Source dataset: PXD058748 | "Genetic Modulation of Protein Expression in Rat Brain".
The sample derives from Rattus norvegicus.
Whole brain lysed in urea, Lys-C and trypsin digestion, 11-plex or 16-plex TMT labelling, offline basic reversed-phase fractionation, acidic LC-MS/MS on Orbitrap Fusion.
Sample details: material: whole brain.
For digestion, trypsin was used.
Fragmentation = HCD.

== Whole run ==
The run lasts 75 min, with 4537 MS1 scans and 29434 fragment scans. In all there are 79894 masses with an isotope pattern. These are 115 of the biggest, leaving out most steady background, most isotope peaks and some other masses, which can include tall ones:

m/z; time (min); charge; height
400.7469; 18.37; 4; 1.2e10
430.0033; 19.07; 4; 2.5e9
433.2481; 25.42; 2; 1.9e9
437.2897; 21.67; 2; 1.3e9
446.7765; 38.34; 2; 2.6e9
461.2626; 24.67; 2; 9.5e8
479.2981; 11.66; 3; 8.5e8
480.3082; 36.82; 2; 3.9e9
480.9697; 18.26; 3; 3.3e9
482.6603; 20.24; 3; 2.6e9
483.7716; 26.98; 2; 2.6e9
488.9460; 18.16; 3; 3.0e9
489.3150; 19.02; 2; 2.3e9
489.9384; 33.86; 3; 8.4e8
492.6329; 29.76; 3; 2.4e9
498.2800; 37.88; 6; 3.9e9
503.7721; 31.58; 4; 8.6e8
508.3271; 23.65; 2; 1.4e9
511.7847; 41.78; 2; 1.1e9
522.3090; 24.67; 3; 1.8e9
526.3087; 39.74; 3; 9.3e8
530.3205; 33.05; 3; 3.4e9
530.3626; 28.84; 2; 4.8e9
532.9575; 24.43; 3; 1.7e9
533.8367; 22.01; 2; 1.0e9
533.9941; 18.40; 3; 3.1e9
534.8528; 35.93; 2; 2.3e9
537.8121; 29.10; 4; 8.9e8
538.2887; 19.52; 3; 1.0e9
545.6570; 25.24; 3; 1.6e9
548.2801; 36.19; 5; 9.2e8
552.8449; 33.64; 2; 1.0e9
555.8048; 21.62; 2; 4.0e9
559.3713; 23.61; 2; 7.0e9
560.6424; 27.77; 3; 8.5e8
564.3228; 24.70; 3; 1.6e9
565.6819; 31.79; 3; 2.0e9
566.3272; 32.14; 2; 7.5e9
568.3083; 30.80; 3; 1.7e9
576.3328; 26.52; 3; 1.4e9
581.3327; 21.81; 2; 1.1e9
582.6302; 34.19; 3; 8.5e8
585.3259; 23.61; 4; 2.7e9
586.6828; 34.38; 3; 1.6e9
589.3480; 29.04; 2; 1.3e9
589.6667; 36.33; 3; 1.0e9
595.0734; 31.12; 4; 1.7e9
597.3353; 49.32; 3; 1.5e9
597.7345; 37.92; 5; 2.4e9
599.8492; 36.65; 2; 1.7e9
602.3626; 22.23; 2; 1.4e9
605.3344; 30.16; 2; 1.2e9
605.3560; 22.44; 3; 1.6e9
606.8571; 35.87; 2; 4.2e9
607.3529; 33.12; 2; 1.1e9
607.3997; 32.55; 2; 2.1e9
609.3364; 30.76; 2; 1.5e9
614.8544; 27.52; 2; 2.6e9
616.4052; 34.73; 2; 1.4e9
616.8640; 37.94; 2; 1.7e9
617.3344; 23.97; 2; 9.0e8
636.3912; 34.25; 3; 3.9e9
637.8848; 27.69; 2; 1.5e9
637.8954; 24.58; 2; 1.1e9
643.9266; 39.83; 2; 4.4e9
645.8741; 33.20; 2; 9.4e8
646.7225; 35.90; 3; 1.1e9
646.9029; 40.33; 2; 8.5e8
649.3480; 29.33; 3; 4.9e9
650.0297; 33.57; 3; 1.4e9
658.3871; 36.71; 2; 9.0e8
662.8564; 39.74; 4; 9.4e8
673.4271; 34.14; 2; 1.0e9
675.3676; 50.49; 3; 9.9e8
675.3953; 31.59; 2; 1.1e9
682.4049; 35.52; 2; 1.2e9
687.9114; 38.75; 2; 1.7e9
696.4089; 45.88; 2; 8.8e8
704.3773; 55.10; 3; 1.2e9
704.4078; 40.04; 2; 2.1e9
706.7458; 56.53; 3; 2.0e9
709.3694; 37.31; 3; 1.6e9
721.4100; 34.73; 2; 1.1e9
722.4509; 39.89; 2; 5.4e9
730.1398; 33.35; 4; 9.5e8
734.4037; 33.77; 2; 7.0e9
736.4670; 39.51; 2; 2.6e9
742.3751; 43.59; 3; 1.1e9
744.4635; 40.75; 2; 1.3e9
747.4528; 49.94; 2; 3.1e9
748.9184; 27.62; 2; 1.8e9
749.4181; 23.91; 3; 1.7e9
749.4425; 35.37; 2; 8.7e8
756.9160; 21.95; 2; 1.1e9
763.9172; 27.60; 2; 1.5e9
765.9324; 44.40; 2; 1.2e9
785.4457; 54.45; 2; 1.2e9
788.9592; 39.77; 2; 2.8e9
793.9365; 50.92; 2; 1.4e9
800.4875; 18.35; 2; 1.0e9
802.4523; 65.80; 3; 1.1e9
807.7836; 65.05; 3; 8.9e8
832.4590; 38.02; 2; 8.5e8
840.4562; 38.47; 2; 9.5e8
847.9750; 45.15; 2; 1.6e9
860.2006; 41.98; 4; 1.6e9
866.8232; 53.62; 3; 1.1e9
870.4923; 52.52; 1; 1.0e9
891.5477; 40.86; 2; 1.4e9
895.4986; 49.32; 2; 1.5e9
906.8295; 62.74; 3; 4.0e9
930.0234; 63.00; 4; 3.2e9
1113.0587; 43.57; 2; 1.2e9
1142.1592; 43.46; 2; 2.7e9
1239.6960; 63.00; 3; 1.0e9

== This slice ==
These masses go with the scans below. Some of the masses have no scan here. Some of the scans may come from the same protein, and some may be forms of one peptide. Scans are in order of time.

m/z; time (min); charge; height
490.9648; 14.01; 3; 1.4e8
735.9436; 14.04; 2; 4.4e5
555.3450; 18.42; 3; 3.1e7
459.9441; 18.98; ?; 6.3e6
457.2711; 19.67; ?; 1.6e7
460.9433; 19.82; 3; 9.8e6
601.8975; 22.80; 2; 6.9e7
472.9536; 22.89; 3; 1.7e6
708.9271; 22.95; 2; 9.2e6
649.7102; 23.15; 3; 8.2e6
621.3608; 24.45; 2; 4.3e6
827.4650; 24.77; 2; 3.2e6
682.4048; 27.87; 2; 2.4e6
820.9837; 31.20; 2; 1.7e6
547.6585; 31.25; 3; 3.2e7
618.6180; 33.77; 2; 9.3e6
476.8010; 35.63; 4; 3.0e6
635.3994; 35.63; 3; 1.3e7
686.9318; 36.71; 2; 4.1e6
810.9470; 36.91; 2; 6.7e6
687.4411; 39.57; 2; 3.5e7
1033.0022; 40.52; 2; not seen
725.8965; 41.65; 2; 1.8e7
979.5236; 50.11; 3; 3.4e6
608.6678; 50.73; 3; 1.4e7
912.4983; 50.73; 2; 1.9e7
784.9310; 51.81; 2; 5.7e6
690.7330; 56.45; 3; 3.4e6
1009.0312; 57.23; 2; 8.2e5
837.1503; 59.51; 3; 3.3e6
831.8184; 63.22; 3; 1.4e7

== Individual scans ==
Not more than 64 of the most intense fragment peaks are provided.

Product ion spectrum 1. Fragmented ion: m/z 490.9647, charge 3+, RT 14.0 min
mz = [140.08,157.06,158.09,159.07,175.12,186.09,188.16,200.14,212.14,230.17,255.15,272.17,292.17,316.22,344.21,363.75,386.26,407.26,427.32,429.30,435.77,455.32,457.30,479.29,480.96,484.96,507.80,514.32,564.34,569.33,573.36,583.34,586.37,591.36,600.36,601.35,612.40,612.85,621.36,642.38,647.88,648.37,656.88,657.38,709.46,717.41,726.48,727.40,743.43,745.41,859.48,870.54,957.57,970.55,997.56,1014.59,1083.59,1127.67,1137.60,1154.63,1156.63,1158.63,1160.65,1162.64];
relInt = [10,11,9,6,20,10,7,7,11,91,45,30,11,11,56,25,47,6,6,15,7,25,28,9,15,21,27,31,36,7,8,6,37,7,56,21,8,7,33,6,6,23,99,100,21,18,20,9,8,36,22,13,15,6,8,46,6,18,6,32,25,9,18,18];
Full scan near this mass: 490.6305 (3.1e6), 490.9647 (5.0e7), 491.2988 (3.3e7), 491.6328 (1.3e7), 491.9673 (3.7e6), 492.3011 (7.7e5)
Fragment annotation: y1 +R 175.12, y2 +P 272.17, y4 +PK(+229.16) 726.48, y4++ 363.75, y5++ +S 407.26, y6 +G 870.54, y6++ 435.77, y7 +S 957.57, y7++ 479.29, y8 +G 1014.59, y8++ 507.80, y9 +L 1127.67, y9++ 564.34, b1 +(+229.16)-N 344.21, b2 +L 457.30, b3 +G 514.32, b4 +S 601.35, b6 +GS 745.41, b8++ +PK(+229.16) 600.36, y1-NH3 158.09, y2-NH3 255.15, y3-NH3 612.40, y4-NH3 709.46, y8-NH3 997.56, b4-H2O 583.34, b6-H2O 727.40, b8-H2O++ 591.36, a1 316.22, a2 429.30, a4 573.36, a6 717.41, p-H2O+++ 484.96, internal-PK(+229.16)-CO 427.32, internal-PK(+229.16) 455.32, cleaved tag 230.17
Peptide call: (+229.16)-NLGSGSPK(+229.16)PR
Match probability: 0.99
Other possibilities: none
From: Dihydropyrimidinase-related protein 2 (Dpysl2, A0A8I6ANE0)

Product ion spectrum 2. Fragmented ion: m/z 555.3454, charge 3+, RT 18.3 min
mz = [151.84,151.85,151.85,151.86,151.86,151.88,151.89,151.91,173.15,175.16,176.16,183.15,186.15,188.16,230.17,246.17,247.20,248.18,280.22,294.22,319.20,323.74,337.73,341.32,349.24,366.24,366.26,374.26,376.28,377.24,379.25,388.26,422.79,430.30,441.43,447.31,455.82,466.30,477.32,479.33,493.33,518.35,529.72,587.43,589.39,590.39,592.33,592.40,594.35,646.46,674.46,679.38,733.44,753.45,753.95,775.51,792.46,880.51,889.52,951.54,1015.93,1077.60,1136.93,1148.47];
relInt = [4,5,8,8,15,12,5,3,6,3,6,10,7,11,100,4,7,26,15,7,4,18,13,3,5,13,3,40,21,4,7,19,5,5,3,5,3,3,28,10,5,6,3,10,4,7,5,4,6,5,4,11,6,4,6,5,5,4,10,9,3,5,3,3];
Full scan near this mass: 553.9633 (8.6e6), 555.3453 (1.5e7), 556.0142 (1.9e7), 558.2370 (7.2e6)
Fragment annotation: y1 +K(+229.16) 376.28, y2 +T 477.32, y4 +SD 679.38, y5 +L 792.46, y6 +P 889.52, y8 +ST 1077.60, b1 +(+229.16)-K(+229.16) 587.43, b1++ 294.22, b2 +S 674.46, b2++ 337.73, b3 +T 775.51, b3++ 388.26, b5++ +PL 493.33, b7++ +SD 594.35, b3-H2O++ 379.25, a2 646.46, cleaved tag 230.17
Peptide call: (+229.16)-K(+229.16)STPLSDTK(+229.16)
Match probability: 0.99
Other possibilities: none
From: Microtubule-associated protein 1B (Map1b, P15205)

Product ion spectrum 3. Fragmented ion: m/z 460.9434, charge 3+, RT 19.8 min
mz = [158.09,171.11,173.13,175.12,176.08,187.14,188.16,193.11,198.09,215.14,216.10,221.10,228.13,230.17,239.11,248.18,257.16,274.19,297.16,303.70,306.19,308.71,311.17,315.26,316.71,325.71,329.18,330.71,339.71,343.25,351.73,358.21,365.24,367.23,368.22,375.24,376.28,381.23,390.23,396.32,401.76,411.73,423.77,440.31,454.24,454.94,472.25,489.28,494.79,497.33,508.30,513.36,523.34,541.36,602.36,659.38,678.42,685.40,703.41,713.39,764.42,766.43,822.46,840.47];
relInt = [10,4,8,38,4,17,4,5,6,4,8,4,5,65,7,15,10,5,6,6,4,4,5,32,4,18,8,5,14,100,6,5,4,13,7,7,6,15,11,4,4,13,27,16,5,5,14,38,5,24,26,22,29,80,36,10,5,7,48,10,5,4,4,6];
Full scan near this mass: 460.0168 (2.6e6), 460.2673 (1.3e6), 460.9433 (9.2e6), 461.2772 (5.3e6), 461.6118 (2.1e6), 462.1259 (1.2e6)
Fragment annotation: y1 +R 175.12, y2 +V 274.19, y3 +T 375.24, y4 +N 489.28, y5 +I 602.36, y6 +T 703.41, y7 +H 840.47, b1 +(+229.16)-L 343.25, b2 +P 440.31, b3 +T 541.36, b4 +H 678.42, b4++ 339.71, b5++ +T 390.23, y1-NH3 158.09, y2-NH3 257.16, y3-NH3 358.21, y4-NH3 472.25, y6-H2O 685.40, y7-H2O 822.46, y7-H2O++ 411.73, b3-H2O 523.34, b4-H2O++ 330.71, b5-H2O++ 381.23, b7-H2O++ 494.79, a1 315.26, a3 513.36, p-H2O+++ 454.94, internal-TI-CO 187.14, internal-NT-H2O 198.09, internal-TI 215.14, internal-NT 216.10, internal-TH-H2O 221.10, internal-IN 228.13, internal-TH 239.11, internal-TIN-H2O 311.17, internal-TIN 329.18, cleaved tag 230.17
Peptide call: (+229.16)-LPTHTINTVR
Match probability: 0.99
Other possibilities: none
From: Mitochondrial Rho GTPase 2 (Rhot2, Q7TSA0)

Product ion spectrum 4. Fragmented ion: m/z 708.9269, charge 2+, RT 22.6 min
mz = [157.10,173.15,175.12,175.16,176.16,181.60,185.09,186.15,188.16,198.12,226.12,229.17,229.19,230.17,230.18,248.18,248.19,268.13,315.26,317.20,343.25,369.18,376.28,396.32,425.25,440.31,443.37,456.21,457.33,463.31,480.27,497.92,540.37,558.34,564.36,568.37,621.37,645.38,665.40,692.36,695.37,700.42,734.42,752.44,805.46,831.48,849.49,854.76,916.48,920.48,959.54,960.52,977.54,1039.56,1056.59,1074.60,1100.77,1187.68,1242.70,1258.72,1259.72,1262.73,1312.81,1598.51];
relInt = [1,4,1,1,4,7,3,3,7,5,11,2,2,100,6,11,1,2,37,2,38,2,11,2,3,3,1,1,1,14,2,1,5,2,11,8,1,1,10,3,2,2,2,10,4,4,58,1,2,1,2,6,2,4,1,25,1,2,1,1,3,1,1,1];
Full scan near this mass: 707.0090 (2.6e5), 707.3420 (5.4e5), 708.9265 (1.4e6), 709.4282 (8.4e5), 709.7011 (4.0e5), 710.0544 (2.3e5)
Fragment annotation: y1 +K(+229.16) 376.28, y2 +S 463.31, y3 +T 564.36, y4 +T 665.40, y6 +PS 849.49, y6++ 425.25, y7 +Q 977.54, y8 +P 1074.60, b1 +(+229.16)-L 343.25, b2 +P 440.31, b3 +Q 568.37, y5-H2O 734.42, y6-H2O 831.48, y7-H2O 959.54, y7-NH3 960.52, y7-H2O++ 480.27, y8-H2O 1056.59, a1 315.26, a3 540.37, p-NH3++ 700.42, internal-PS-CO 157.10, internal-PS 185.09, internal-PQ-CO 198.12, internal-PQ 226.12, cleaved tag 230.17
Peptide call: (+229.16)-LPQPSTTSK(+229.16)
Match probability: 0.99
Other possibilities: none
From: Zinc finger C2HC domain-containing protein 1A (Zc2hc1a, A0A8I6GA23)

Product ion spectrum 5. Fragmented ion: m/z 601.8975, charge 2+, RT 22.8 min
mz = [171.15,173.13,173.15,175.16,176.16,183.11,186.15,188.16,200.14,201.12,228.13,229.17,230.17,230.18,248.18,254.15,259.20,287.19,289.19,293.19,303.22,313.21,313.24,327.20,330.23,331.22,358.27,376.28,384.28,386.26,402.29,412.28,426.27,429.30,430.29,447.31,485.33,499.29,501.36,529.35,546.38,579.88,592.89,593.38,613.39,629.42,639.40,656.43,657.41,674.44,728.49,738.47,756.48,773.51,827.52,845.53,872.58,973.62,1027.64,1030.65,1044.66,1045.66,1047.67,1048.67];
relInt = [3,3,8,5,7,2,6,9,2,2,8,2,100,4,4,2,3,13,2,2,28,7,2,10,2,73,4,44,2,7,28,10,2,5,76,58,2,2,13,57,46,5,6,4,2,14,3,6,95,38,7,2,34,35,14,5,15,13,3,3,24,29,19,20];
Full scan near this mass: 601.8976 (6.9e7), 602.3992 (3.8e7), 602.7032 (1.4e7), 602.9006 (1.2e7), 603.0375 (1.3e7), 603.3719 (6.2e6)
Fragment annotation: y1 +K(+229.16) 376.28, y2 +A 447.31, y3 +V 546.38, y4 +Q 674.44, y5 +V 773.51, y6 +V 872.58, b1 +(+229.16)-T 331.22, b2 +V 430.29, b3 +V 529.35, b4 +Q 657.41, b5 +V 756.48, b6 +A 827.52, y1-H2O 358.27, y2-H2O 429.30, y4-H2O 656.43, b2-H2O 412.28, b4-H2O 639.40, b5-H2O 738.47, a1 303.22, a2 402.29, a3 501.36, a4 629.42, a5 728.49, p-H2O++ 592.89, p-NH3++ 593.38, internal-VQ-CO 200.14, internal-VQ 228.13, internal-VVQ 327.20, internal-VVQV 426.27, cleaved tag 230.17
Peptide call: (+229.16)-TVVQVAK(+229.16)
Match probability: 0.99
Other possibilities: none
From: Chitinase domain-containing protein 1 (Chid1, A0JPQ9)

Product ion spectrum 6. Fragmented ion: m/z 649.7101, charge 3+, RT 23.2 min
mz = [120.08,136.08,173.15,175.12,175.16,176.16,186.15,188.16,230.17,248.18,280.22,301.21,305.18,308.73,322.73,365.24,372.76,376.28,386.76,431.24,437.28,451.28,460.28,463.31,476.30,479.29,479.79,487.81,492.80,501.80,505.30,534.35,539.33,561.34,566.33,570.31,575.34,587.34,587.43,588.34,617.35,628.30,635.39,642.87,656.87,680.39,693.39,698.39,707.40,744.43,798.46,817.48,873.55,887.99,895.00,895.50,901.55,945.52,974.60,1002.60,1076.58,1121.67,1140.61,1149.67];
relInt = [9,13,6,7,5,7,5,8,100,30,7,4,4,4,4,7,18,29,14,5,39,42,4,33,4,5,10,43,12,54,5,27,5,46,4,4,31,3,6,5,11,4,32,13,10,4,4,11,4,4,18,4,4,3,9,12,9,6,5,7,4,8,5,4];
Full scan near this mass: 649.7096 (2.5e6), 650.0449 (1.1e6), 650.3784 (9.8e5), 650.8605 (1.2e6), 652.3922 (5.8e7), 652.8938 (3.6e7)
Fragment annotation: y1 +K(+229.16) 376.28, y2 +S 463.31, y3 +A 534.35, y4 +T 635.39, y5 +Y 798.46, y6 +F 945.52, b1 +(+229.16)-K(+229.16) 587.43, b2++ +G 322.73, b3++ +Q 386.76, b4 +E 901.55, b4++ 451.28, b5 +T 1002.60, b5++ 501.80, b6 +F 1149.67, b6++ 575.34, b7++ +Y 656.87, b8++ +T 707.40, b5-H2O++ 492.80, b6-H2O++ 566.33, b8-H2O++ 698.39, a4 873.55, a5 974.60, a6 1121.67, imm. F 120.08, imm. Y 136.08, cleaved tag 230.17
Peptide call: (+229.16)-K(+229.16)GQETFYTASK(+229.16)
Match probability: 0.99
Other possibilities: none
From: thioredoxin-disulfide reductase (NADPH) (Txnrd3, A0A0G2K0G3)

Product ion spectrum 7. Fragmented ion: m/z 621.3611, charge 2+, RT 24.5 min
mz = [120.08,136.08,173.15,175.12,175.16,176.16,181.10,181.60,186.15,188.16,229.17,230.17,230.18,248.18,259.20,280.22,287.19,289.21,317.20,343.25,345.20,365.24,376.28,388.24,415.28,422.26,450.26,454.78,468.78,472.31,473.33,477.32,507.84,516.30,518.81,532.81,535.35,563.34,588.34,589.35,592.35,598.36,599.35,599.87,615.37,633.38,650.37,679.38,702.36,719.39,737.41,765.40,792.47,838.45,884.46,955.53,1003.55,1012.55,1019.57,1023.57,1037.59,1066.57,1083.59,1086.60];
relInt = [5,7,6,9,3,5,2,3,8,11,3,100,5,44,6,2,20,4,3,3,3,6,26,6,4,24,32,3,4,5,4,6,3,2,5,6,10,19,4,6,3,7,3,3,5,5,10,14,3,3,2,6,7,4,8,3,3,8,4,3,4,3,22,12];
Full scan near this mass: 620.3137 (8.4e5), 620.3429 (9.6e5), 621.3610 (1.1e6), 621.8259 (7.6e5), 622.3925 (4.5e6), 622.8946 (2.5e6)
Fragment annotation: y1 +K(+229.16) 376.28, y2 +T 477.32, y3 +D 592.35, y4 +S 679.38, b1 +(+229.16)-L 343.25, b3 +YG 563.34, b4 +S 650.37, b5 +D 765.40, a3 535.35, a5 737.41, imm. Y 136.08, cleaved tag 230.17
Peptide call: (+229.16)-LYGSDTK(+229.16)
Match probability: 0.55
Other possibilities: none
From: Zinc finger C2HC domain-containing protein 1A (Zc2hc1a, A0A8I6GA23), if the peptide is right

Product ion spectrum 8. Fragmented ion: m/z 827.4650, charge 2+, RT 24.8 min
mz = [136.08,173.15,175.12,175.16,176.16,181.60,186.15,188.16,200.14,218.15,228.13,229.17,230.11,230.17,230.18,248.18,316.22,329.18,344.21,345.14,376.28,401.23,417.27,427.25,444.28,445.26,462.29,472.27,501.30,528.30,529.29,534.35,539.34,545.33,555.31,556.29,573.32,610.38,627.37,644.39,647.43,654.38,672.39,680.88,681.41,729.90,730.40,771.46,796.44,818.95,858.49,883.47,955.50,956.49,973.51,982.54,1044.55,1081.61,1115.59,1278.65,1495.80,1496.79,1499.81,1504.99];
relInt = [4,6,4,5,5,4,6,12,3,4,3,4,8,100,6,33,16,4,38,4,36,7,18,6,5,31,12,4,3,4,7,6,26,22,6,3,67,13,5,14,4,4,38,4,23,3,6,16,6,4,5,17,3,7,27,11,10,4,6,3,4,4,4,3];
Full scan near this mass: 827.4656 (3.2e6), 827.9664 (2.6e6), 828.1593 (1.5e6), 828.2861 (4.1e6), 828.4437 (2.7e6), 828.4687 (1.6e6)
Fragment annotation: y1 +K(+229.16) 376.28, y2 +Y 539.34, y3 +A 610.38, y4 +A 681.41, y5 +D 796.44, y6 +S 883.47, y7 +V 982.54, y8 +V 1081.61, b1 +(+229.16)-N 344.21, b2 +T 445.26, b3 +Q 573.32, b4 +V 672.39, b5 +V 771.46, b6 +S 858.49, b7 +D 973.51, b8 +A 1044.55, b9 +A 1115.59, b10 +Y 1278.65, b2-H2O 427.25, b3-H2O 555.31, b3-NH3 556.29, b4-H2O 654.38, b7-H2O 955.50, b7-NH3 956.49, a1 316.22, a2 417.27, a3 545.33, a4 644.39, p-NH3++ 818.95, internal-QV-CO 200.14, internal-QV 228.13, internal-TQ 230.11, internal-TQV 329.18, internal-SDAA 345.14, imm. Y 136.08, cleaved tag 230.17
Peptide call: (+229.16)-NTQVVSDAAYK(+229.16)
Match probability: 0.99
Other possibilities: none
From: Lasp-2 (Nebl, A6JM82)

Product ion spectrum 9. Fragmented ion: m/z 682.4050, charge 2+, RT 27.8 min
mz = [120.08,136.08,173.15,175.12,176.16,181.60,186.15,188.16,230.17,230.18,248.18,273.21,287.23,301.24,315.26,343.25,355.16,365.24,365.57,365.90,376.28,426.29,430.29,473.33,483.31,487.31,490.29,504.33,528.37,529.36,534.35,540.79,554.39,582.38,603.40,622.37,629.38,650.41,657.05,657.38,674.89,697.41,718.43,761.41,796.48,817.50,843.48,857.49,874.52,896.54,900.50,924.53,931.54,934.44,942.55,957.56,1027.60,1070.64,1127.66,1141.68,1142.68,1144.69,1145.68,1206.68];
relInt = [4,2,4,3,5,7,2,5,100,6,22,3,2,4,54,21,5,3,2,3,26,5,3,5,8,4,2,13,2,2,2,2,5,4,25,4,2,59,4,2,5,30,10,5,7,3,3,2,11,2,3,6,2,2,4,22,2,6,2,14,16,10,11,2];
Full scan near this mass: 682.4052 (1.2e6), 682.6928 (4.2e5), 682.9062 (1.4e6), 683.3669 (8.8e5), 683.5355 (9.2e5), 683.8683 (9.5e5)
Fragment annotation: y1 +K(+229.16) 376.28, y2 +Q 504.33, y3 +V 603.40, y4 +D 718.43, y5 +V 817.50, y6 +G 874.52, b1 +(+229.16)-I 343.25, b2 +M(+15.99) 490.29, b5 +GVD 761.41, y2-NH3 487.31, y6-NH3 857.49, y7-CH4SO 957.56, b2-CH4SO 426.29, b3-CH4SO 483.31, b4-CH4SO 582.38, b5-CH4SO 697.41, b6-CH4SO 796.48, b7-CH4SO 924.53, a1 315.26, p-CH4SO++ 650.41, cleaved tag 230.17
Peptide call: (+229.16)-IM(+15.99)GVDVQK(+229.16)
Match probability: 0.99
Other possibilities: none
From: PNMA family member 2 (Pnma2, D4A068)

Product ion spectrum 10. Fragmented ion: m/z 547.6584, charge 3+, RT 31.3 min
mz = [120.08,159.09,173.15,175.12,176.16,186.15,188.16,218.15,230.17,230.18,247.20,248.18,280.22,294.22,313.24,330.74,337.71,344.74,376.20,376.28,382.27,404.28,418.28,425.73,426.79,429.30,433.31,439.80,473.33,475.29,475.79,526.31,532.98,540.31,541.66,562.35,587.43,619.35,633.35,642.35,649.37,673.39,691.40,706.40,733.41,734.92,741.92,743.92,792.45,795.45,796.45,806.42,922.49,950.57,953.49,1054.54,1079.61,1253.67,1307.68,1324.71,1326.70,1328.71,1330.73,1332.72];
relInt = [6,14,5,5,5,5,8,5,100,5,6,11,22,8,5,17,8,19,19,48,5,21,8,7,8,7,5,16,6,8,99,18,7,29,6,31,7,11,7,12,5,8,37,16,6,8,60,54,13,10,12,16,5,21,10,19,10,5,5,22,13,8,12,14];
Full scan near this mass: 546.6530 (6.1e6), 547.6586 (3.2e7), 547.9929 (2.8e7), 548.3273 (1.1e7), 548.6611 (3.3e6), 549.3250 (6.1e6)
Fragment annotation: y1 +K(+229.16) 376.28, y2 +W 562.35, y3 +E 691.40, y4 +D 806.42, y5 +F 953.49, y6 +T 1054.54, b1 +(+229.16)-K(+229.16) 587.43, b1++ 294.22, b2++ +T 344.74, b3++ +F 418.28, b4 +D 950.57, b4++ 475.79, b5 +E 1079.61, b5++ 540.31, b6++ +W 633.35, y3-H2O 673.39, p-H2O+++ 541.66, imm. F 120.08, imm. W 159.09, cleaved tag 230.17
Peptide call: (+229.16)-K(+229.16)TFDEWK(+229.16)
Match probability: 0.99
Other possibilities: none
From: Dynamin-like GTPase OPA1, mitochondrial (Opa1, Q2TA68)

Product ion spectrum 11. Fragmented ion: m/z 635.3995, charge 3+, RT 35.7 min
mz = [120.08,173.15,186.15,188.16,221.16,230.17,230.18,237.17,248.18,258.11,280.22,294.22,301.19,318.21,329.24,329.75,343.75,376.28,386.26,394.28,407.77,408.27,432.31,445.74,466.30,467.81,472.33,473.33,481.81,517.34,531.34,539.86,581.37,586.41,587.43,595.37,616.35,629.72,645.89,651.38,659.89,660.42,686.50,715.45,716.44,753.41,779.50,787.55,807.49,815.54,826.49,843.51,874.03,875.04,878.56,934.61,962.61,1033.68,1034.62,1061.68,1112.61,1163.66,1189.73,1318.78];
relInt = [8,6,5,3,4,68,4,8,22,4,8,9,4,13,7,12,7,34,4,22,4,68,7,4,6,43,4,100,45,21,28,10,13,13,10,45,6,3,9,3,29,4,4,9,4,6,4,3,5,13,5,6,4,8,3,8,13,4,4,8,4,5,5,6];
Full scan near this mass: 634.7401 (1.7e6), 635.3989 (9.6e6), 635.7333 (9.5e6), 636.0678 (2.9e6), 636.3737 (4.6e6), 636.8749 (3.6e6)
Fragment annotation: y1 +K(+229.16) 376.28, y2 +P 473.33, y2++ 237.17, y3 +L 586.41, y4 +E 715.45, y5 +Q 843.51, b1 +(+229.16)-K(+229.16) 587.43, b1++ 294.22, b2 +V 686.50, b2++ 343.75, b3 +E 815.54, b3++ 408.27, b4 +F 962.61, b4++ 481.81, b5 +V 1061.68, b5++ 531.34, b6 +Q 1189.73, b6++ 595.37, b7 +E 1318.78, b7++ 659.89, b8++ +L 716.44, y5-NH3 826.49, b7-NH3++ 651.38, a3 787.55, a4 934.61, a5 1033.68, p-NH3+++ 629.72, internal-QE 258.11, imm. F 120.08, cleaved tag 230.17
Peptide call: (+229.16)-K(+229.16)VEFVQELPK(+229.16)
Match probability: 0.99
Other possibilities: none
From: Acyl-coenzyme A synthetase ACSM4, mitochondrial (Acsm4, Q7TN78)

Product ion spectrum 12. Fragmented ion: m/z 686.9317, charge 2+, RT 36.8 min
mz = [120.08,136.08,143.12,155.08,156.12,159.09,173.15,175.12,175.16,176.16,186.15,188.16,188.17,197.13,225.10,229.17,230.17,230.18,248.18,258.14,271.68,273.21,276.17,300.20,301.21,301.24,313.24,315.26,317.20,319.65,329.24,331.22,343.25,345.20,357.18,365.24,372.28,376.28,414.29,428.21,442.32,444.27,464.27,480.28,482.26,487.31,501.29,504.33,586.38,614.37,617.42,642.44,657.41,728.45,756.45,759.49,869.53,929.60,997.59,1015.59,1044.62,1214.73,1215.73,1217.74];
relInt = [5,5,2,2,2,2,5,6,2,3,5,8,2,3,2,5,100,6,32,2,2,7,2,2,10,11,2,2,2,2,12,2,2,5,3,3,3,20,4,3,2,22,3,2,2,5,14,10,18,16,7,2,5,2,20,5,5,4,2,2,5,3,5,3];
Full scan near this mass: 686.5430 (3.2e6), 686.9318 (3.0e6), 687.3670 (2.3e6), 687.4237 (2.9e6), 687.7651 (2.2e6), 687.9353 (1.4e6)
Fragment annotation: y1 +K(+229.16) 376.28, y2 +Q 504.33, y3 +L 617.42, y5 +AA 759.49, y7 +GL 929.60, y8 +D 1044.62, b1 +(+229.16)-V 329.24, b2 +D 444.27, b3 +G 501.29, b4 +L 614.37, b6 +AA 756.45, b7 +L 869.53, b8 +Q 997.59, y2-NH3 487.31, a1 301.24, a4 586.38, a6 728.45, internal-DGLA 357.18, cleaved tag 230.17
Peptide call: (+229.16)-VDGLAALQK(+229.16)
Match probability: 0.99
Other possibilities: none
From: Similar to solute carrier family 25, member 35, isoform CRA_a (Slc25a35, F7F327)

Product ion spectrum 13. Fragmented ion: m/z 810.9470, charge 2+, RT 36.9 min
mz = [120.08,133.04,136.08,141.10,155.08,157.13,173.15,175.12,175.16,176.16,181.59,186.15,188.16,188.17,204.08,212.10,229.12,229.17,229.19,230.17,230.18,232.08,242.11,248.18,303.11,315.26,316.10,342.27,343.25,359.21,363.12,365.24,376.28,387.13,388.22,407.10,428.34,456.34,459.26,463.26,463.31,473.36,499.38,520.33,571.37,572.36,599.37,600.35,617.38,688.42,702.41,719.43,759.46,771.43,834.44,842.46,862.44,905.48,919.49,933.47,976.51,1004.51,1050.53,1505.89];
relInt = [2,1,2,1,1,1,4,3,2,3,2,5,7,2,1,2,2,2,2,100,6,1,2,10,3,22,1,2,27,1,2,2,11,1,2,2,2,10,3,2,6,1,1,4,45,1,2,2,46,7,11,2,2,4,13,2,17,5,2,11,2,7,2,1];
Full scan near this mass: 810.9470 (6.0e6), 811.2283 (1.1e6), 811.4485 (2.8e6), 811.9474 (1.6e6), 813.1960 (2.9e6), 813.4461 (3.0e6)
Fragment annotation: y1 +K(+229.16) 376.28, y2 +S 463.31, y3 +G 520.33, y4 +P 617.38, y5 +A 688.42, y6 +A 759.46, y7 +C(+57.02) 919.49, y8 +M 1050.53, b1 +(+229.16)-I 343.25, b2 +L 456.34, b3 +D 571.37, b4 +M 702.41, b5 +C(+57.02) 862.44, b6 +A 933.47, b7 +A 1004.51, y4-H2O 599.37, y4-NH3 600.35, a1 315.26, a2 428.34, a5 834.44, a6 905.48, a7 976.51, internal-PG 155.08, internal-C(+57.02)A-CO 204.08, internal-LD 229.12, internal-C(+57.02)A 232.08, internal-PGS 242.11, internal-C(+57.02)AA 303.11, internal-MC(+57.02)A 363.12, internal-DMC(+57.02) 407.10, imm. C(cam) 133.04, cleaved tag 230.17
Peptide call: (+229.16)-ILDMC(+57.02)AAPGSK(+229.16)
Match probability: 0.99
Other possibilities: none
From: tRNA (cytosine(34)-C(5))-methyltransferase (Nsun2, D4A3S8)

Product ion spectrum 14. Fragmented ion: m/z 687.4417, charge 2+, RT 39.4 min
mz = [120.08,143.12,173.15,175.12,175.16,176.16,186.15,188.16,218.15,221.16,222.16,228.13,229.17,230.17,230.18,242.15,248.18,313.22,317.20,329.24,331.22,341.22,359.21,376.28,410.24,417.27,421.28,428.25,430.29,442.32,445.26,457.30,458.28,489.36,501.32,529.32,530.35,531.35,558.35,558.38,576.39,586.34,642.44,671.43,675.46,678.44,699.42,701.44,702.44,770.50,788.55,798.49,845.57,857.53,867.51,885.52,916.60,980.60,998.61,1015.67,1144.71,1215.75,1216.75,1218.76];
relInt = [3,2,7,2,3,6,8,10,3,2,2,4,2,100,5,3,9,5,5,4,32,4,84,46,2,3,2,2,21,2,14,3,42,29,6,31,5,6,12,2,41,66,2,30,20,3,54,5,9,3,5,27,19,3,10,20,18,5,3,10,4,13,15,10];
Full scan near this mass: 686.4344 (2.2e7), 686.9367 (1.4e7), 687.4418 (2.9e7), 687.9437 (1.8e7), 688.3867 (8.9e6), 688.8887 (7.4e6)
Fragment annotation: y1 +K(+229.16) 376.28, y2 +L 489.36, y3 +S 576.39, y4 +V 675.46, y5 +L 788.55, y6 +G 845.57, y7 +A 916.60, y8 +V 1015.67, b1 +(+229.16)-E 359.21, b2 +V 458.28, b3 +A 529.32, b4 +G 586.34, b5 +L 699.42, b6 +V 798.49, b7 +S 885.52, b8 +L 998.61, y3-H2O 558.38, b7-H2O 867.51, b8-H2O 980.60, a1 331.22, a2 430.29, a3 501.32, a4 558.35, a5 671.43, a6 770.50, a7 857.53, p-H2O++ 678.44, internal-VAG 228.13, internal-AGL 242.15, internal-VAGL 341.22, cleaved tag 230.17
Peptide call: (+229.16)-EVAGLVSLK(+229.16)
Match probability: 0.99
Other possibilities: none
From: Large ribosomal subunit protein uL11m (Mrpl11, Q5XIE3)

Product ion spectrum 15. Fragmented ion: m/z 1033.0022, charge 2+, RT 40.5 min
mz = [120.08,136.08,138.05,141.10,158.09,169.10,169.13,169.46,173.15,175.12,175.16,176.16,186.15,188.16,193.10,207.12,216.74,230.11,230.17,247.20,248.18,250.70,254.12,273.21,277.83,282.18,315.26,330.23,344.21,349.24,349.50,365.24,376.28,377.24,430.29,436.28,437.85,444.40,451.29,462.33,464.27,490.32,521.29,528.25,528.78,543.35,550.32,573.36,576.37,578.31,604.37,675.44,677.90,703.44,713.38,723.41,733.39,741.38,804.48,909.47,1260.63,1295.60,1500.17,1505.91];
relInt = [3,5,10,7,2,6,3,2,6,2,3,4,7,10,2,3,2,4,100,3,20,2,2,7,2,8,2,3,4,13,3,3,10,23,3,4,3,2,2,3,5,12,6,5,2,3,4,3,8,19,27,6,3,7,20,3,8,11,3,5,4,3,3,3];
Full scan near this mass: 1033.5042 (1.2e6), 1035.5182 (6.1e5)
Fragment annotation: y1 +K(+229.16) 376.28, y2 +N 490.32, b1 +(+229.16)-F 377.24, b2 +S 464.27, b3 +G 521.29, b4 +G 578.31, b5 +Y 741.38, b7 +PA 909.47, y9-CH4SO 1260.63, a1 349.24, a2 436.28, a4 550.32, a5 713.38, internal-PAL 282.18, imm. F 120.08, imm. Y 136.08, cleaved tag 230.17
Peptide call: (+229.16)-FSGGYPALM(+15.99)DC(+57.02)MNK(+229.16)
Match probability: 0.70
Other possibilities: (+229.16)-FSGGYPALMDC(+57.02)M(+15.99)NK(+229.16) 0.30
From: Nipsnap homolog 1 (Nipsnap1, A0A8I6ALY8)

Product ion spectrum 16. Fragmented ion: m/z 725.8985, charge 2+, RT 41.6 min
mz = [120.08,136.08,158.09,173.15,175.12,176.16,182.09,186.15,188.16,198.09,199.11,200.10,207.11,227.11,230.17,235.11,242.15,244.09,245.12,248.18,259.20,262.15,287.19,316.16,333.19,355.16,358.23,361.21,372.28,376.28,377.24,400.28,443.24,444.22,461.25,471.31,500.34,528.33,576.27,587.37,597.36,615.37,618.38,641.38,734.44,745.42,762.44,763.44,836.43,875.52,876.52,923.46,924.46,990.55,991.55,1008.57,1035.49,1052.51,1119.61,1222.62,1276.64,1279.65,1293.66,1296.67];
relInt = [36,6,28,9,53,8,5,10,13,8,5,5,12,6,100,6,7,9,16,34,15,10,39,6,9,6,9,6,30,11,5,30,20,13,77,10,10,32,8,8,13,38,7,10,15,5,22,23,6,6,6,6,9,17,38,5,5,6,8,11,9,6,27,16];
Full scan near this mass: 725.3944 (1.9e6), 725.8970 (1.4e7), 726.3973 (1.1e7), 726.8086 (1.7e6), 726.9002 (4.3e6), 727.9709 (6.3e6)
Fragment annotation: y1 +R 175.12, y2 +S 262.15, y3 +A 333.19, y4 +Q 461.25, y5 +D 576.27, y7 +FL 836.43, y8 +S 923.46, b1 +(+229.16)-G 287.19, b2 +L 400.28, b3 +Q 528.33, b4 +S 615.37, b5 +F 762.44, b6 +L 875.52, b7 +D 990.55, y1-NH3 158.09, y2-NH3 245.12, y3-NH3 316.16, y4-H2O 443.24, y4-NH3 444.22, b4-H2O 597.36, a1 259.20, a2 372.28, a3 500.34, a4 587.37, a5 734.44, internal-QA 200.10, internal-SF-CO 207.11, internal-SF 235.11, internal-LQ 242.15, internal-DQ 244.09, imm. F 120.08, cleaved tag 230.17, b6 isotope 876.52
Peptide call: (+229.16)-GLQSFLDQASR
Match probability: 0.99
Other possibilities: none
From: Glutamate receptor ionotropic, delta-1 (Grid1, Q62640)

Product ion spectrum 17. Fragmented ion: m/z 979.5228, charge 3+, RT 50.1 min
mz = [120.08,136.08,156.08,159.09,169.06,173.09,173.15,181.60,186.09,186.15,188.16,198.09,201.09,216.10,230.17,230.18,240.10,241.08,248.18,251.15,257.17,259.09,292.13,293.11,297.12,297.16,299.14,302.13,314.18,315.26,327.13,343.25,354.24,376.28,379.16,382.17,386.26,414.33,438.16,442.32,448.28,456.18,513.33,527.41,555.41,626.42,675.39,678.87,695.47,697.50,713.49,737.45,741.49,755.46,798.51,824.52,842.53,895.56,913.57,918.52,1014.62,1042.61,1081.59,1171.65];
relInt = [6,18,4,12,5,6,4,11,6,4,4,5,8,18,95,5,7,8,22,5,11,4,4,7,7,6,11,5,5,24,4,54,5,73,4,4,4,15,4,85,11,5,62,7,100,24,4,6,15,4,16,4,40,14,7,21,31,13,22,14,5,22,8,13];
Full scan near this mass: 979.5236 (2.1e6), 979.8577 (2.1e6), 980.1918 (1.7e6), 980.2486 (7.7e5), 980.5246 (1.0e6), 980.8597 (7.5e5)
Fragment annotation: y1 +K(+229.16) 376.28, y2 +H 513.33, y2++ 257.17, y3 +L 626.42, y4 +E 755.46, y5 +Y 918.52, y6 +Y 1081.59, b1 +(+229.16)-L 343.25, b2 +V 442.32, b3 +L 555.41, b4 +W 741.49, b5 +T 842.53, b6 +A 913.57, b7 +E 1042.61, b8 +E 1171.65, y4-H2O 737.45, b5-H2O 824.52, b6-H2O 895.56, a1 315.26, a2 414.33, a3 527.41, a4 713.49, a7 1014.62, internal-TA 173.09, internal-QG 186.09, internal-SQ-H2O 198.09, internal-AE 201.09, internal-SQ 216.10, internal-EE-H2O 241.08, internal-LH 251.15, internal-EE 259.09, internal-QY 292.13, internal-YE 293.11, internal-YY-CO 299.14, internal-TAE 302.13, internal-YY 327.13, internal-SQY 379.16, internal-YYE-H2O 438.16, internal-YYE 456.18, imm. Y 136.08, imm. W 159.09, cleaved tag 230.17
Peptide call: (+229.16)-LVLWTAEEQGGVGASQYYELHK(+229.16)
Match probability: 0.99
Other possibilities: none
From: Carboxypeptidase Q (Cpq, Q6IRK9)

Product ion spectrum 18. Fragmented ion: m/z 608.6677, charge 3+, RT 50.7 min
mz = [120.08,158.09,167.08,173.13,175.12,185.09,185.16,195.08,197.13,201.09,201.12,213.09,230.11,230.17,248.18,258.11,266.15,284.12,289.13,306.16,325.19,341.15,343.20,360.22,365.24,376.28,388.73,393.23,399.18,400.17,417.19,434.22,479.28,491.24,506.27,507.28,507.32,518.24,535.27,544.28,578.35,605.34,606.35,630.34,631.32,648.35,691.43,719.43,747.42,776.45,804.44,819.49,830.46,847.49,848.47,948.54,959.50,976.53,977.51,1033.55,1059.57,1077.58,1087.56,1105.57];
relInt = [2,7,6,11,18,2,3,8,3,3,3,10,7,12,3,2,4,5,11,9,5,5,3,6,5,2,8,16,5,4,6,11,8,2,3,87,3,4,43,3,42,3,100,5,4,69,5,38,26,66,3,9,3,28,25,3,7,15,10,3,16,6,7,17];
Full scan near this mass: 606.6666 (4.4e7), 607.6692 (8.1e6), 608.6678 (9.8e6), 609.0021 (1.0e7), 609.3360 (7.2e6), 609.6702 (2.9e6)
Fragment annotation: y1 +R 175.12, y2 +M 306.16, y3 +Q 434.22, y4 +T 535.27, y5 +L 648.35, y6 +V 747.42, y7 +T 848.47, y8 +E 977.51, y10 +GA 1105.57, b1 +(+229.16)-Y 393.23, b2 +N 507.28, b3 +V 606.35, b4 +L 719.43, b5 +G 776.45, b6 +A 847.49, b7 +E 976.53, b8 +T 1077.58, y1-NH3 158.09, y2-NH3 289.13, y3-NH3 417.19, y4-NH3 518.24, y5-H2O 630.34, y5-NH3 631.32, y10-H2O 1087.56, y10-H2O++ 544.28, b6-NH3 830.46, b7-NH3 959.50, b8-H2O 1059.57, a1 365.24, a2 479.28, a3 578.35, a4 691.43, a6 819.49, a7 948.54, internal-TV-CO 173.13, internal-AE 201.09, internal-TV 201.12, internal-TQ 230.11, internal-GAE 258.11, internal-LTQ-H2O 325.19, internal-LTQ 343.20, cleaved tag 230.17
Peptide call: (+229.16)-YNVLGAETVLTQMR
Match probability: 0.99
Other possibilities: none
From: Heterogeneous nuclear ribonucleoprotein U-like protein 2 (Hnrnpul2, A6HZV0)

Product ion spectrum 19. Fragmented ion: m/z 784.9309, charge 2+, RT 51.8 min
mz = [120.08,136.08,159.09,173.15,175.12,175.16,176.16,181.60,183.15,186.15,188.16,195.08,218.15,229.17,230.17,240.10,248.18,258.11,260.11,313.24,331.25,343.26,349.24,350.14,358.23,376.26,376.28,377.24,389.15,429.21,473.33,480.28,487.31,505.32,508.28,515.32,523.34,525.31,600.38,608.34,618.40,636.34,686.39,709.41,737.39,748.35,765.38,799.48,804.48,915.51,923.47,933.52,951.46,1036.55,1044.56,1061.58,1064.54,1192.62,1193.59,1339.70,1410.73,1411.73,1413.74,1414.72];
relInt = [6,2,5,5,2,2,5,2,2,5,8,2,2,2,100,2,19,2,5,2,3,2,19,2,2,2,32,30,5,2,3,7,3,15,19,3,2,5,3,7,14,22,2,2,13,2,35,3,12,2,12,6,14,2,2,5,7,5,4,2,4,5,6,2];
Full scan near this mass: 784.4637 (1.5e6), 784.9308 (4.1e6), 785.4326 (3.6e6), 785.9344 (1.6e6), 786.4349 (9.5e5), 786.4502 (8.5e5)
Fragment annotation: y1 +K(+229.16) 376.28, y2 +E 505.32, y3 +L 618.40, y4 +W 804.48, y5 +E 933.52, y6 +Q 1061.58, y7 +M 1192.62, b1 +(+229.16)-F 377.24, b2 +M 508.28, b3 +Q 636.34, b4 +E 765.38, b5 +W 951.46, b6 +L 1064.54, b7 +E 1193.59, y2-H2O 487.31, y5-H2O 915.51, y6-NH3 1044.56, b4-NH3 748.35, a1 349.24, a2 480.28, a3 608.34, a4 737.39, a5 923.47, a6 1036.55, internal-QE-H2O 240.10, internal-QE 258.11, internal-MQ 260.11, internal-MQE 389.15, internal-EWL 429.21, imm. F 120.08, imm. W 159.09, cleaved tag 230.17
Peptide call: (+229.16)-FMQEWLEK(+229.16)
Match probability: 0.99
Other possibilities: none
From: acylphosphatase (Acyp1, A0A0G2K899)

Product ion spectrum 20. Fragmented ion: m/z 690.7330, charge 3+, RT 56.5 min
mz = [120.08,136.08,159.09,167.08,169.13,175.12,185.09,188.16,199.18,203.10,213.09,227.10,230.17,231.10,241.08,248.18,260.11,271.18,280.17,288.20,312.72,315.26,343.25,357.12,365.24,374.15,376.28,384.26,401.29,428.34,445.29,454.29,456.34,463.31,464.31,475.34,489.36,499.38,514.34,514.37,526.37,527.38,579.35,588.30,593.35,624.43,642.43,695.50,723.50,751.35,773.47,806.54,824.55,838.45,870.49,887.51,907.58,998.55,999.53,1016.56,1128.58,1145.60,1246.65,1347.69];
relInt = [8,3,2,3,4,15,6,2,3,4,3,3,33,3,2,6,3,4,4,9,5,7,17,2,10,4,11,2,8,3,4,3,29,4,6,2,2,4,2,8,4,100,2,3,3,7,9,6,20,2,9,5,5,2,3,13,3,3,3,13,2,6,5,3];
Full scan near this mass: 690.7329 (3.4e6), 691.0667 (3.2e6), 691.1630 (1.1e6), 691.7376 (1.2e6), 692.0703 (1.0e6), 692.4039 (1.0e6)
Fragment annotation: y1 +R 175.12, y2 +L 288.20, y3 +L 401.29, y4 +I 514.37, y5 +Q 642.43, y6 +M 773.47, y7 +N 887.51, y8 +E 1016.56, y9 +E 1145.60, y10 +T 1246.65, y11 +T 1347.69, b1 +(+229.16)-I 343.25, b2 +L 456.34, b3 +A 527.38, b4 +P 624.43, b5 +V 723.50, b6 +T 824.55, y2-NH3 271.18, y3-NH3 384.26, y7-NH3 870.49, y8-H2O 998.55, y8-NH3 999.53, y9-NH3 1128.58, b6-H2O 806.54, b7-H2O 907.58, a1 315.26, a2 428.34, a3 499.38, a5 695.50, internal-TT-H2O 185.09, internal-TT 203.10, internal-TE-H2O 213.09, internal-TE 231.10, internal-MQ 260.11, internal-NMQ 374.15, cleaved tag 230.17
Peptide call: (+229.16)-ILAPVTTEENMQILLR
Match probability: 0.99
Other possibilities: none
From: Chaperone Ric-8B (Ric8b, Q80ZG0)

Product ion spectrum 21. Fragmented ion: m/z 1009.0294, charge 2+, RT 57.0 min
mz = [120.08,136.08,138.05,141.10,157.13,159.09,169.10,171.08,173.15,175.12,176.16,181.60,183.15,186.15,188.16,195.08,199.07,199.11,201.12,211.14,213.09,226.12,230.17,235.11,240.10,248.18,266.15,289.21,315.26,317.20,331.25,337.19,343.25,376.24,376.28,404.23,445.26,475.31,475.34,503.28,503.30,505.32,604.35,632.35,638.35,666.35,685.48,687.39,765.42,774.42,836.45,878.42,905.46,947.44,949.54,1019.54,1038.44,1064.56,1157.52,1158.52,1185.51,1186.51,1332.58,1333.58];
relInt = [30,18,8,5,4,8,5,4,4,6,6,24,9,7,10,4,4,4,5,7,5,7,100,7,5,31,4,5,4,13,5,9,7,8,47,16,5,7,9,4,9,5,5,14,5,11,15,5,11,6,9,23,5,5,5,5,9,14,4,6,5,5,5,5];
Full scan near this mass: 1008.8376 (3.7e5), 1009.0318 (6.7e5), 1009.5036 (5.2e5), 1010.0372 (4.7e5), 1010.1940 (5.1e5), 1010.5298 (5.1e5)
Fragment annotation: y1 +K(+229.16) 376.28, y2 +V 475.34, y4 +PL 685.48, b1 +(+229.16)-S 317.20, b2 +S 404.23, b3 +V 503.30, b4 +E 632.35, b6 +MD 878.42, b7 +C(+57.02) 1038.44, b8 +F 1185.51, b9 +F 1332.58, a1 289.21, a2 376.24, a3 475.31, a4 604.35, a8 1157.52, imm. F 120.08, cleaved tag 230.17, b8 isotope 1186.51, b9 isotope 1333.58
Peptide call: (+229.16)-SSVEMDC(+57.02)FFPLVK(+229.16)
Match probability: 0.99
Other possibilities: none
From: Kalirin (Kalrn, P97924)

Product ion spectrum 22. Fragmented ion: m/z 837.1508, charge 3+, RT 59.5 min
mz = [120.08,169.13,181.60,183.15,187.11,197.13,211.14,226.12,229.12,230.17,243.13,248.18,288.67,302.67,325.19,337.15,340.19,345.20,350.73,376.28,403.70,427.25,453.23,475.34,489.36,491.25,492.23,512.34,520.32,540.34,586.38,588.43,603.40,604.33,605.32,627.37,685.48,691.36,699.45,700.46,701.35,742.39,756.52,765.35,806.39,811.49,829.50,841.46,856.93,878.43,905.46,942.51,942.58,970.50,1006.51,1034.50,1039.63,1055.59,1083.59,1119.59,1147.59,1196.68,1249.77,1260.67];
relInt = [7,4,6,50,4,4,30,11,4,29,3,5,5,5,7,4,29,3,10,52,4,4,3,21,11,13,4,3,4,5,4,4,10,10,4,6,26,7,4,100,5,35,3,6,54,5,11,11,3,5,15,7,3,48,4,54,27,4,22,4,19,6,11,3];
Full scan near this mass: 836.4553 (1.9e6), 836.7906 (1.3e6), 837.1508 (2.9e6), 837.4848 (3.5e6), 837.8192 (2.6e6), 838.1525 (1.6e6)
Fragment annotation: y1 +K(+229.16) 376.28, y2 +V 475.34, y3 +Q 603.40, y4 +P 700.46, y4++ 350.73, y5 +E 829.50, y6 +L 942.58, y7 +P 1039.63, y7++ 520.32, y9 +PL 1249.77, b2 +(+229.16)-M(+15.99)N 491.25, b3 +L 604.33, b4 +S 691.36, b5 +D 806.39, b6 +V 905.46, b7 +E 1034.50, b8 +L 1147.59, b9 +I 1260.67, y3-NH3 586.38, y5-H2O 811.49, b2-CH4SO 427.25, b3-CH4SO 540.34, b4-CH4SO 627.37, b5-CH4SO 742.39, b6-CH4SO 841.46, b7-CH4SO 970.50, b8-CH4SO 1083.59, b9-CH4SO 1196.68, a7 1006.51, a8 1119.59, internal-IP-CO 183.15, internal-IP 211.14, internal-PQ 226.12, internal-VE 229.12, internal-EL 243.13, internal-PQV 325.19, internal-PLE 340.19, cleaved tag 230.17
Peptide call: (+229.16)-M(+15.99)NLSDVELIPLPLEPQVK(+229.16)
Match probability: 0.99
Other possibilities: none
From: Phosphatidylinositol 3-kinase catalytic subunit type 3 (Pik3c3, O88763)
Probably mixed in: (+229.16)-DM(+15.99)LC(+57.02)ITEETFGPLAPVIK(+229.16) [z=3] - y2 489.36, b2 492.23, y3 588.43, b3 605.32, y4 685.48, y5 756.52, b4 765.35, b5 878.43

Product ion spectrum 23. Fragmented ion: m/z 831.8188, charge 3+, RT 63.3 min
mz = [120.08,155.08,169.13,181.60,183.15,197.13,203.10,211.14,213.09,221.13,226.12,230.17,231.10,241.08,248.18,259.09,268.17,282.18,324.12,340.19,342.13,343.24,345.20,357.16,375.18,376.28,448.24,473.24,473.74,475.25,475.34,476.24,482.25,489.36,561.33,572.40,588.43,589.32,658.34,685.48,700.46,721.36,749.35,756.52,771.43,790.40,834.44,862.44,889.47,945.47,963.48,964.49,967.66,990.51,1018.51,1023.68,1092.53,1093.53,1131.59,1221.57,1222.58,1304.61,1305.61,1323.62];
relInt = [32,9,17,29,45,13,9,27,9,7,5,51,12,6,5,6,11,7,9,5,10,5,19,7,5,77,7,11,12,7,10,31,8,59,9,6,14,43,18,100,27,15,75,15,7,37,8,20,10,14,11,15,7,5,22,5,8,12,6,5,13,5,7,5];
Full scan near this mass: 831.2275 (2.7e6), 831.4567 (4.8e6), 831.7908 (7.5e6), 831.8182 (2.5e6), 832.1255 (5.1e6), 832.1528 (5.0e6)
Against scan 22, this peptide measures about 16.00 Da lighter. The peaks in common include that scan's y1, y2 and y4. Moved by the same mass: scan 22's b2 to 475.25, b5 to 790.40, b6 to 889.47, b7 to 1018.51, b8 to 1131.59.
Fragment annotation: y1 +K(+229.16) 376.28, y2 +V 475.34, y4 +PQ 700.46, b2 +(+229.16)-MN 475.25, b5 +LSD 790.40, b6 +V 889.47, b7 +E 1018.51, b8 +L 1131.59, b4-NH3 658.34, cleaved tag 230.17
Peptide call: (+229.16)-MNLSDVELIPLPLEPQVK(+229.16)
Match probability: 0.90
Other possibilities: none
From: Phosphatidylinositol 3-kinase catalytic subunit type 3 (Pik3c3, O88763)
Probably mixed in: (+229.16)-DMLC(+57.02)ITEETFGPLAPVIK(+229.16) [z=3] - b2 476.24, y2 489.36, y3 588.43, b3 589.32, y4 685.48, b4 749.35, y5 756.52, b5 862.44, b6 963.48, y8 1023.68, b7 1092.53, b8 1221.57

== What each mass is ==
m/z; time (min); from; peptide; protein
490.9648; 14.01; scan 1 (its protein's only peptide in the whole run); (+229.16)-NLGSGSPK(+229.16)PR; Dpysl2 (rests on one peptide)
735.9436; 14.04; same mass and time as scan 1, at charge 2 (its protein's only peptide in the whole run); (+229.16)-NLGSGSPK(+229.16)PR; Dpysl2 (rests on one peptide)
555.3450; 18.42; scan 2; (+229.16)-K(+229.16)STPLSDTK(+229.16); Map1b
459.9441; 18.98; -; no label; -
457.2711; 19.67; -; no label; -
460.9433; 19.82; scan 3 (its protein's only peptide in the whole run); (+229.16)-LPTHTINTVR; Rhot2 (rests on one peptide)
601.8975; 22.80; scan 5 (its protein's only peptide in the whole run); (+229.16)-TVVQVAK(+229.16); Chid1 (rests on one peptide)
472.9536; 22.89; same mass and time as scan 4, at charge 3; (+229.16)-LPQPSTTSK(+229.16); Zc2hc1a
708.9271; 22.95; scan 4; (+229.16)-LPQPSTTSK(+229.16); Zc2hc1a
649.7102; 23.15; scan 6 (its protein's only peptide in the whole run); (+229.16)-K(+229.16)GQETFYTASK(+229.16); Txnrd3 (rests on one peptide)
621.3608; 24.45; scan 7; (+229.16)-LYGSDTK(+229.16) (uncertain); Zc2hc1a, if the peptide is right
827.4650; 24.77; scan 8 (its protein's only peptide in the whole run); (+229.16)-NTQVVSDAAYK(+229.16); Nebl (rests on one peptide)
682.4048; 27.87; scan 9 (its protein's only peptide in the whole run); (+229.16)-IM(+15.99)GVDVQK(+229.16); Pnma2 (rests on one peptide)
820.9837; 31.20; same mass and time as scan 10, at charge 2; (+229.16)-K(+229.16)TFDEWK(+229.16); Opa1
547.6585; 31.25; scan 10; (+229.16)-K(+229.16)TFDEWK(+229.16); Opa1
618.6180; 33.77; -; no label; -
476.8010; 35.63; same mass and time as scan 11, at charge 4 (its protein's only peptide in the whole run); (+229.16)-K(+229.16)VEFVQELPK(+229.16); Acsm4 (rests on one peptide)
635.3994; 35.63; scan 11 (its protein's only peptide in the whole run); (+229.16)-K(+229.16)VEFVQELPK(+229.16); Acsm4 (rests on one peptide)
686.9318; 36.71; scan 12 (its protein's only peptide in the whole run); (+229.16)-VDGLAALQK(+229.16); Slc25a35 (rests on one peptide)
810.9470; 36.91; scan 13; (+229.16)-ILDMC(+57.02)AAPGSK(+229.16); Nsun2
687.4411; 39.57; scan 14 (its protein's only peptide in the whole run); (+229.16)-EVAGLVSLK(+229.16); Mrpl11 (rests on one peptide)
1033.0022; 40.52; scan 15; (+229.16)-FSGGYPALM(+15.99)DC(+57.02)MNK(+229.16) (site uncertain); Nipsnap1
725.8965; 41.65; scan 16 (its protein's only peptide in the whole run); (+229.16)-GLQSFLDQASR; Grid1 (rests on one peptide)
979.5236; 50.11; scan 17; (+229.16)-LVLWTAEEQGGVGASQYYELHK(+229.16); Cpq
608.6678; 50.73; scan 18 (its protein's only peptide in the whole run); (+229.16)-YNVLGAETVLTQMR; Hnrnpul2 (rests on one peptide)
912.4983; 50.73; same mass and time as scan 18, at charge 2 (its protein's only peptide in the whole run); (+229.16)-YNVLGAETVLTQMR; Hnrnpul2 (rests on one peptide)
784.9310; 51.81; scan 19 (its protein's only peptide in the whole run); (+229.16)-FMQEWLEK(+229.16); Acyp1 (rests on one peptide)
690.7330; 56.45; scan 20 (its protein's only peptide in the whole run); (+229.16)-ILAPVTTEENMQILLR; Ric8b (rests on one peptide)
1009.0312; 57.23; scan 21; (+229.16)-SSVEMDC(+57.02)FFPLVK(+229.16); Kalrn
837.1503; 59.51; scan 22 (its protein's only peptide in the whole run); (+229.16)-M(+15.99)NLSDVELIPLPLEPQVK(+229.16); Pik3c3 (rests on one peptide)
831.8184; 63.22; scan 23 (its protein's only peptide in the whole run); (+229.16)-MNLSDVELIPLPLEPQVK(+229.16); Pik3c3 (rests on one peptide)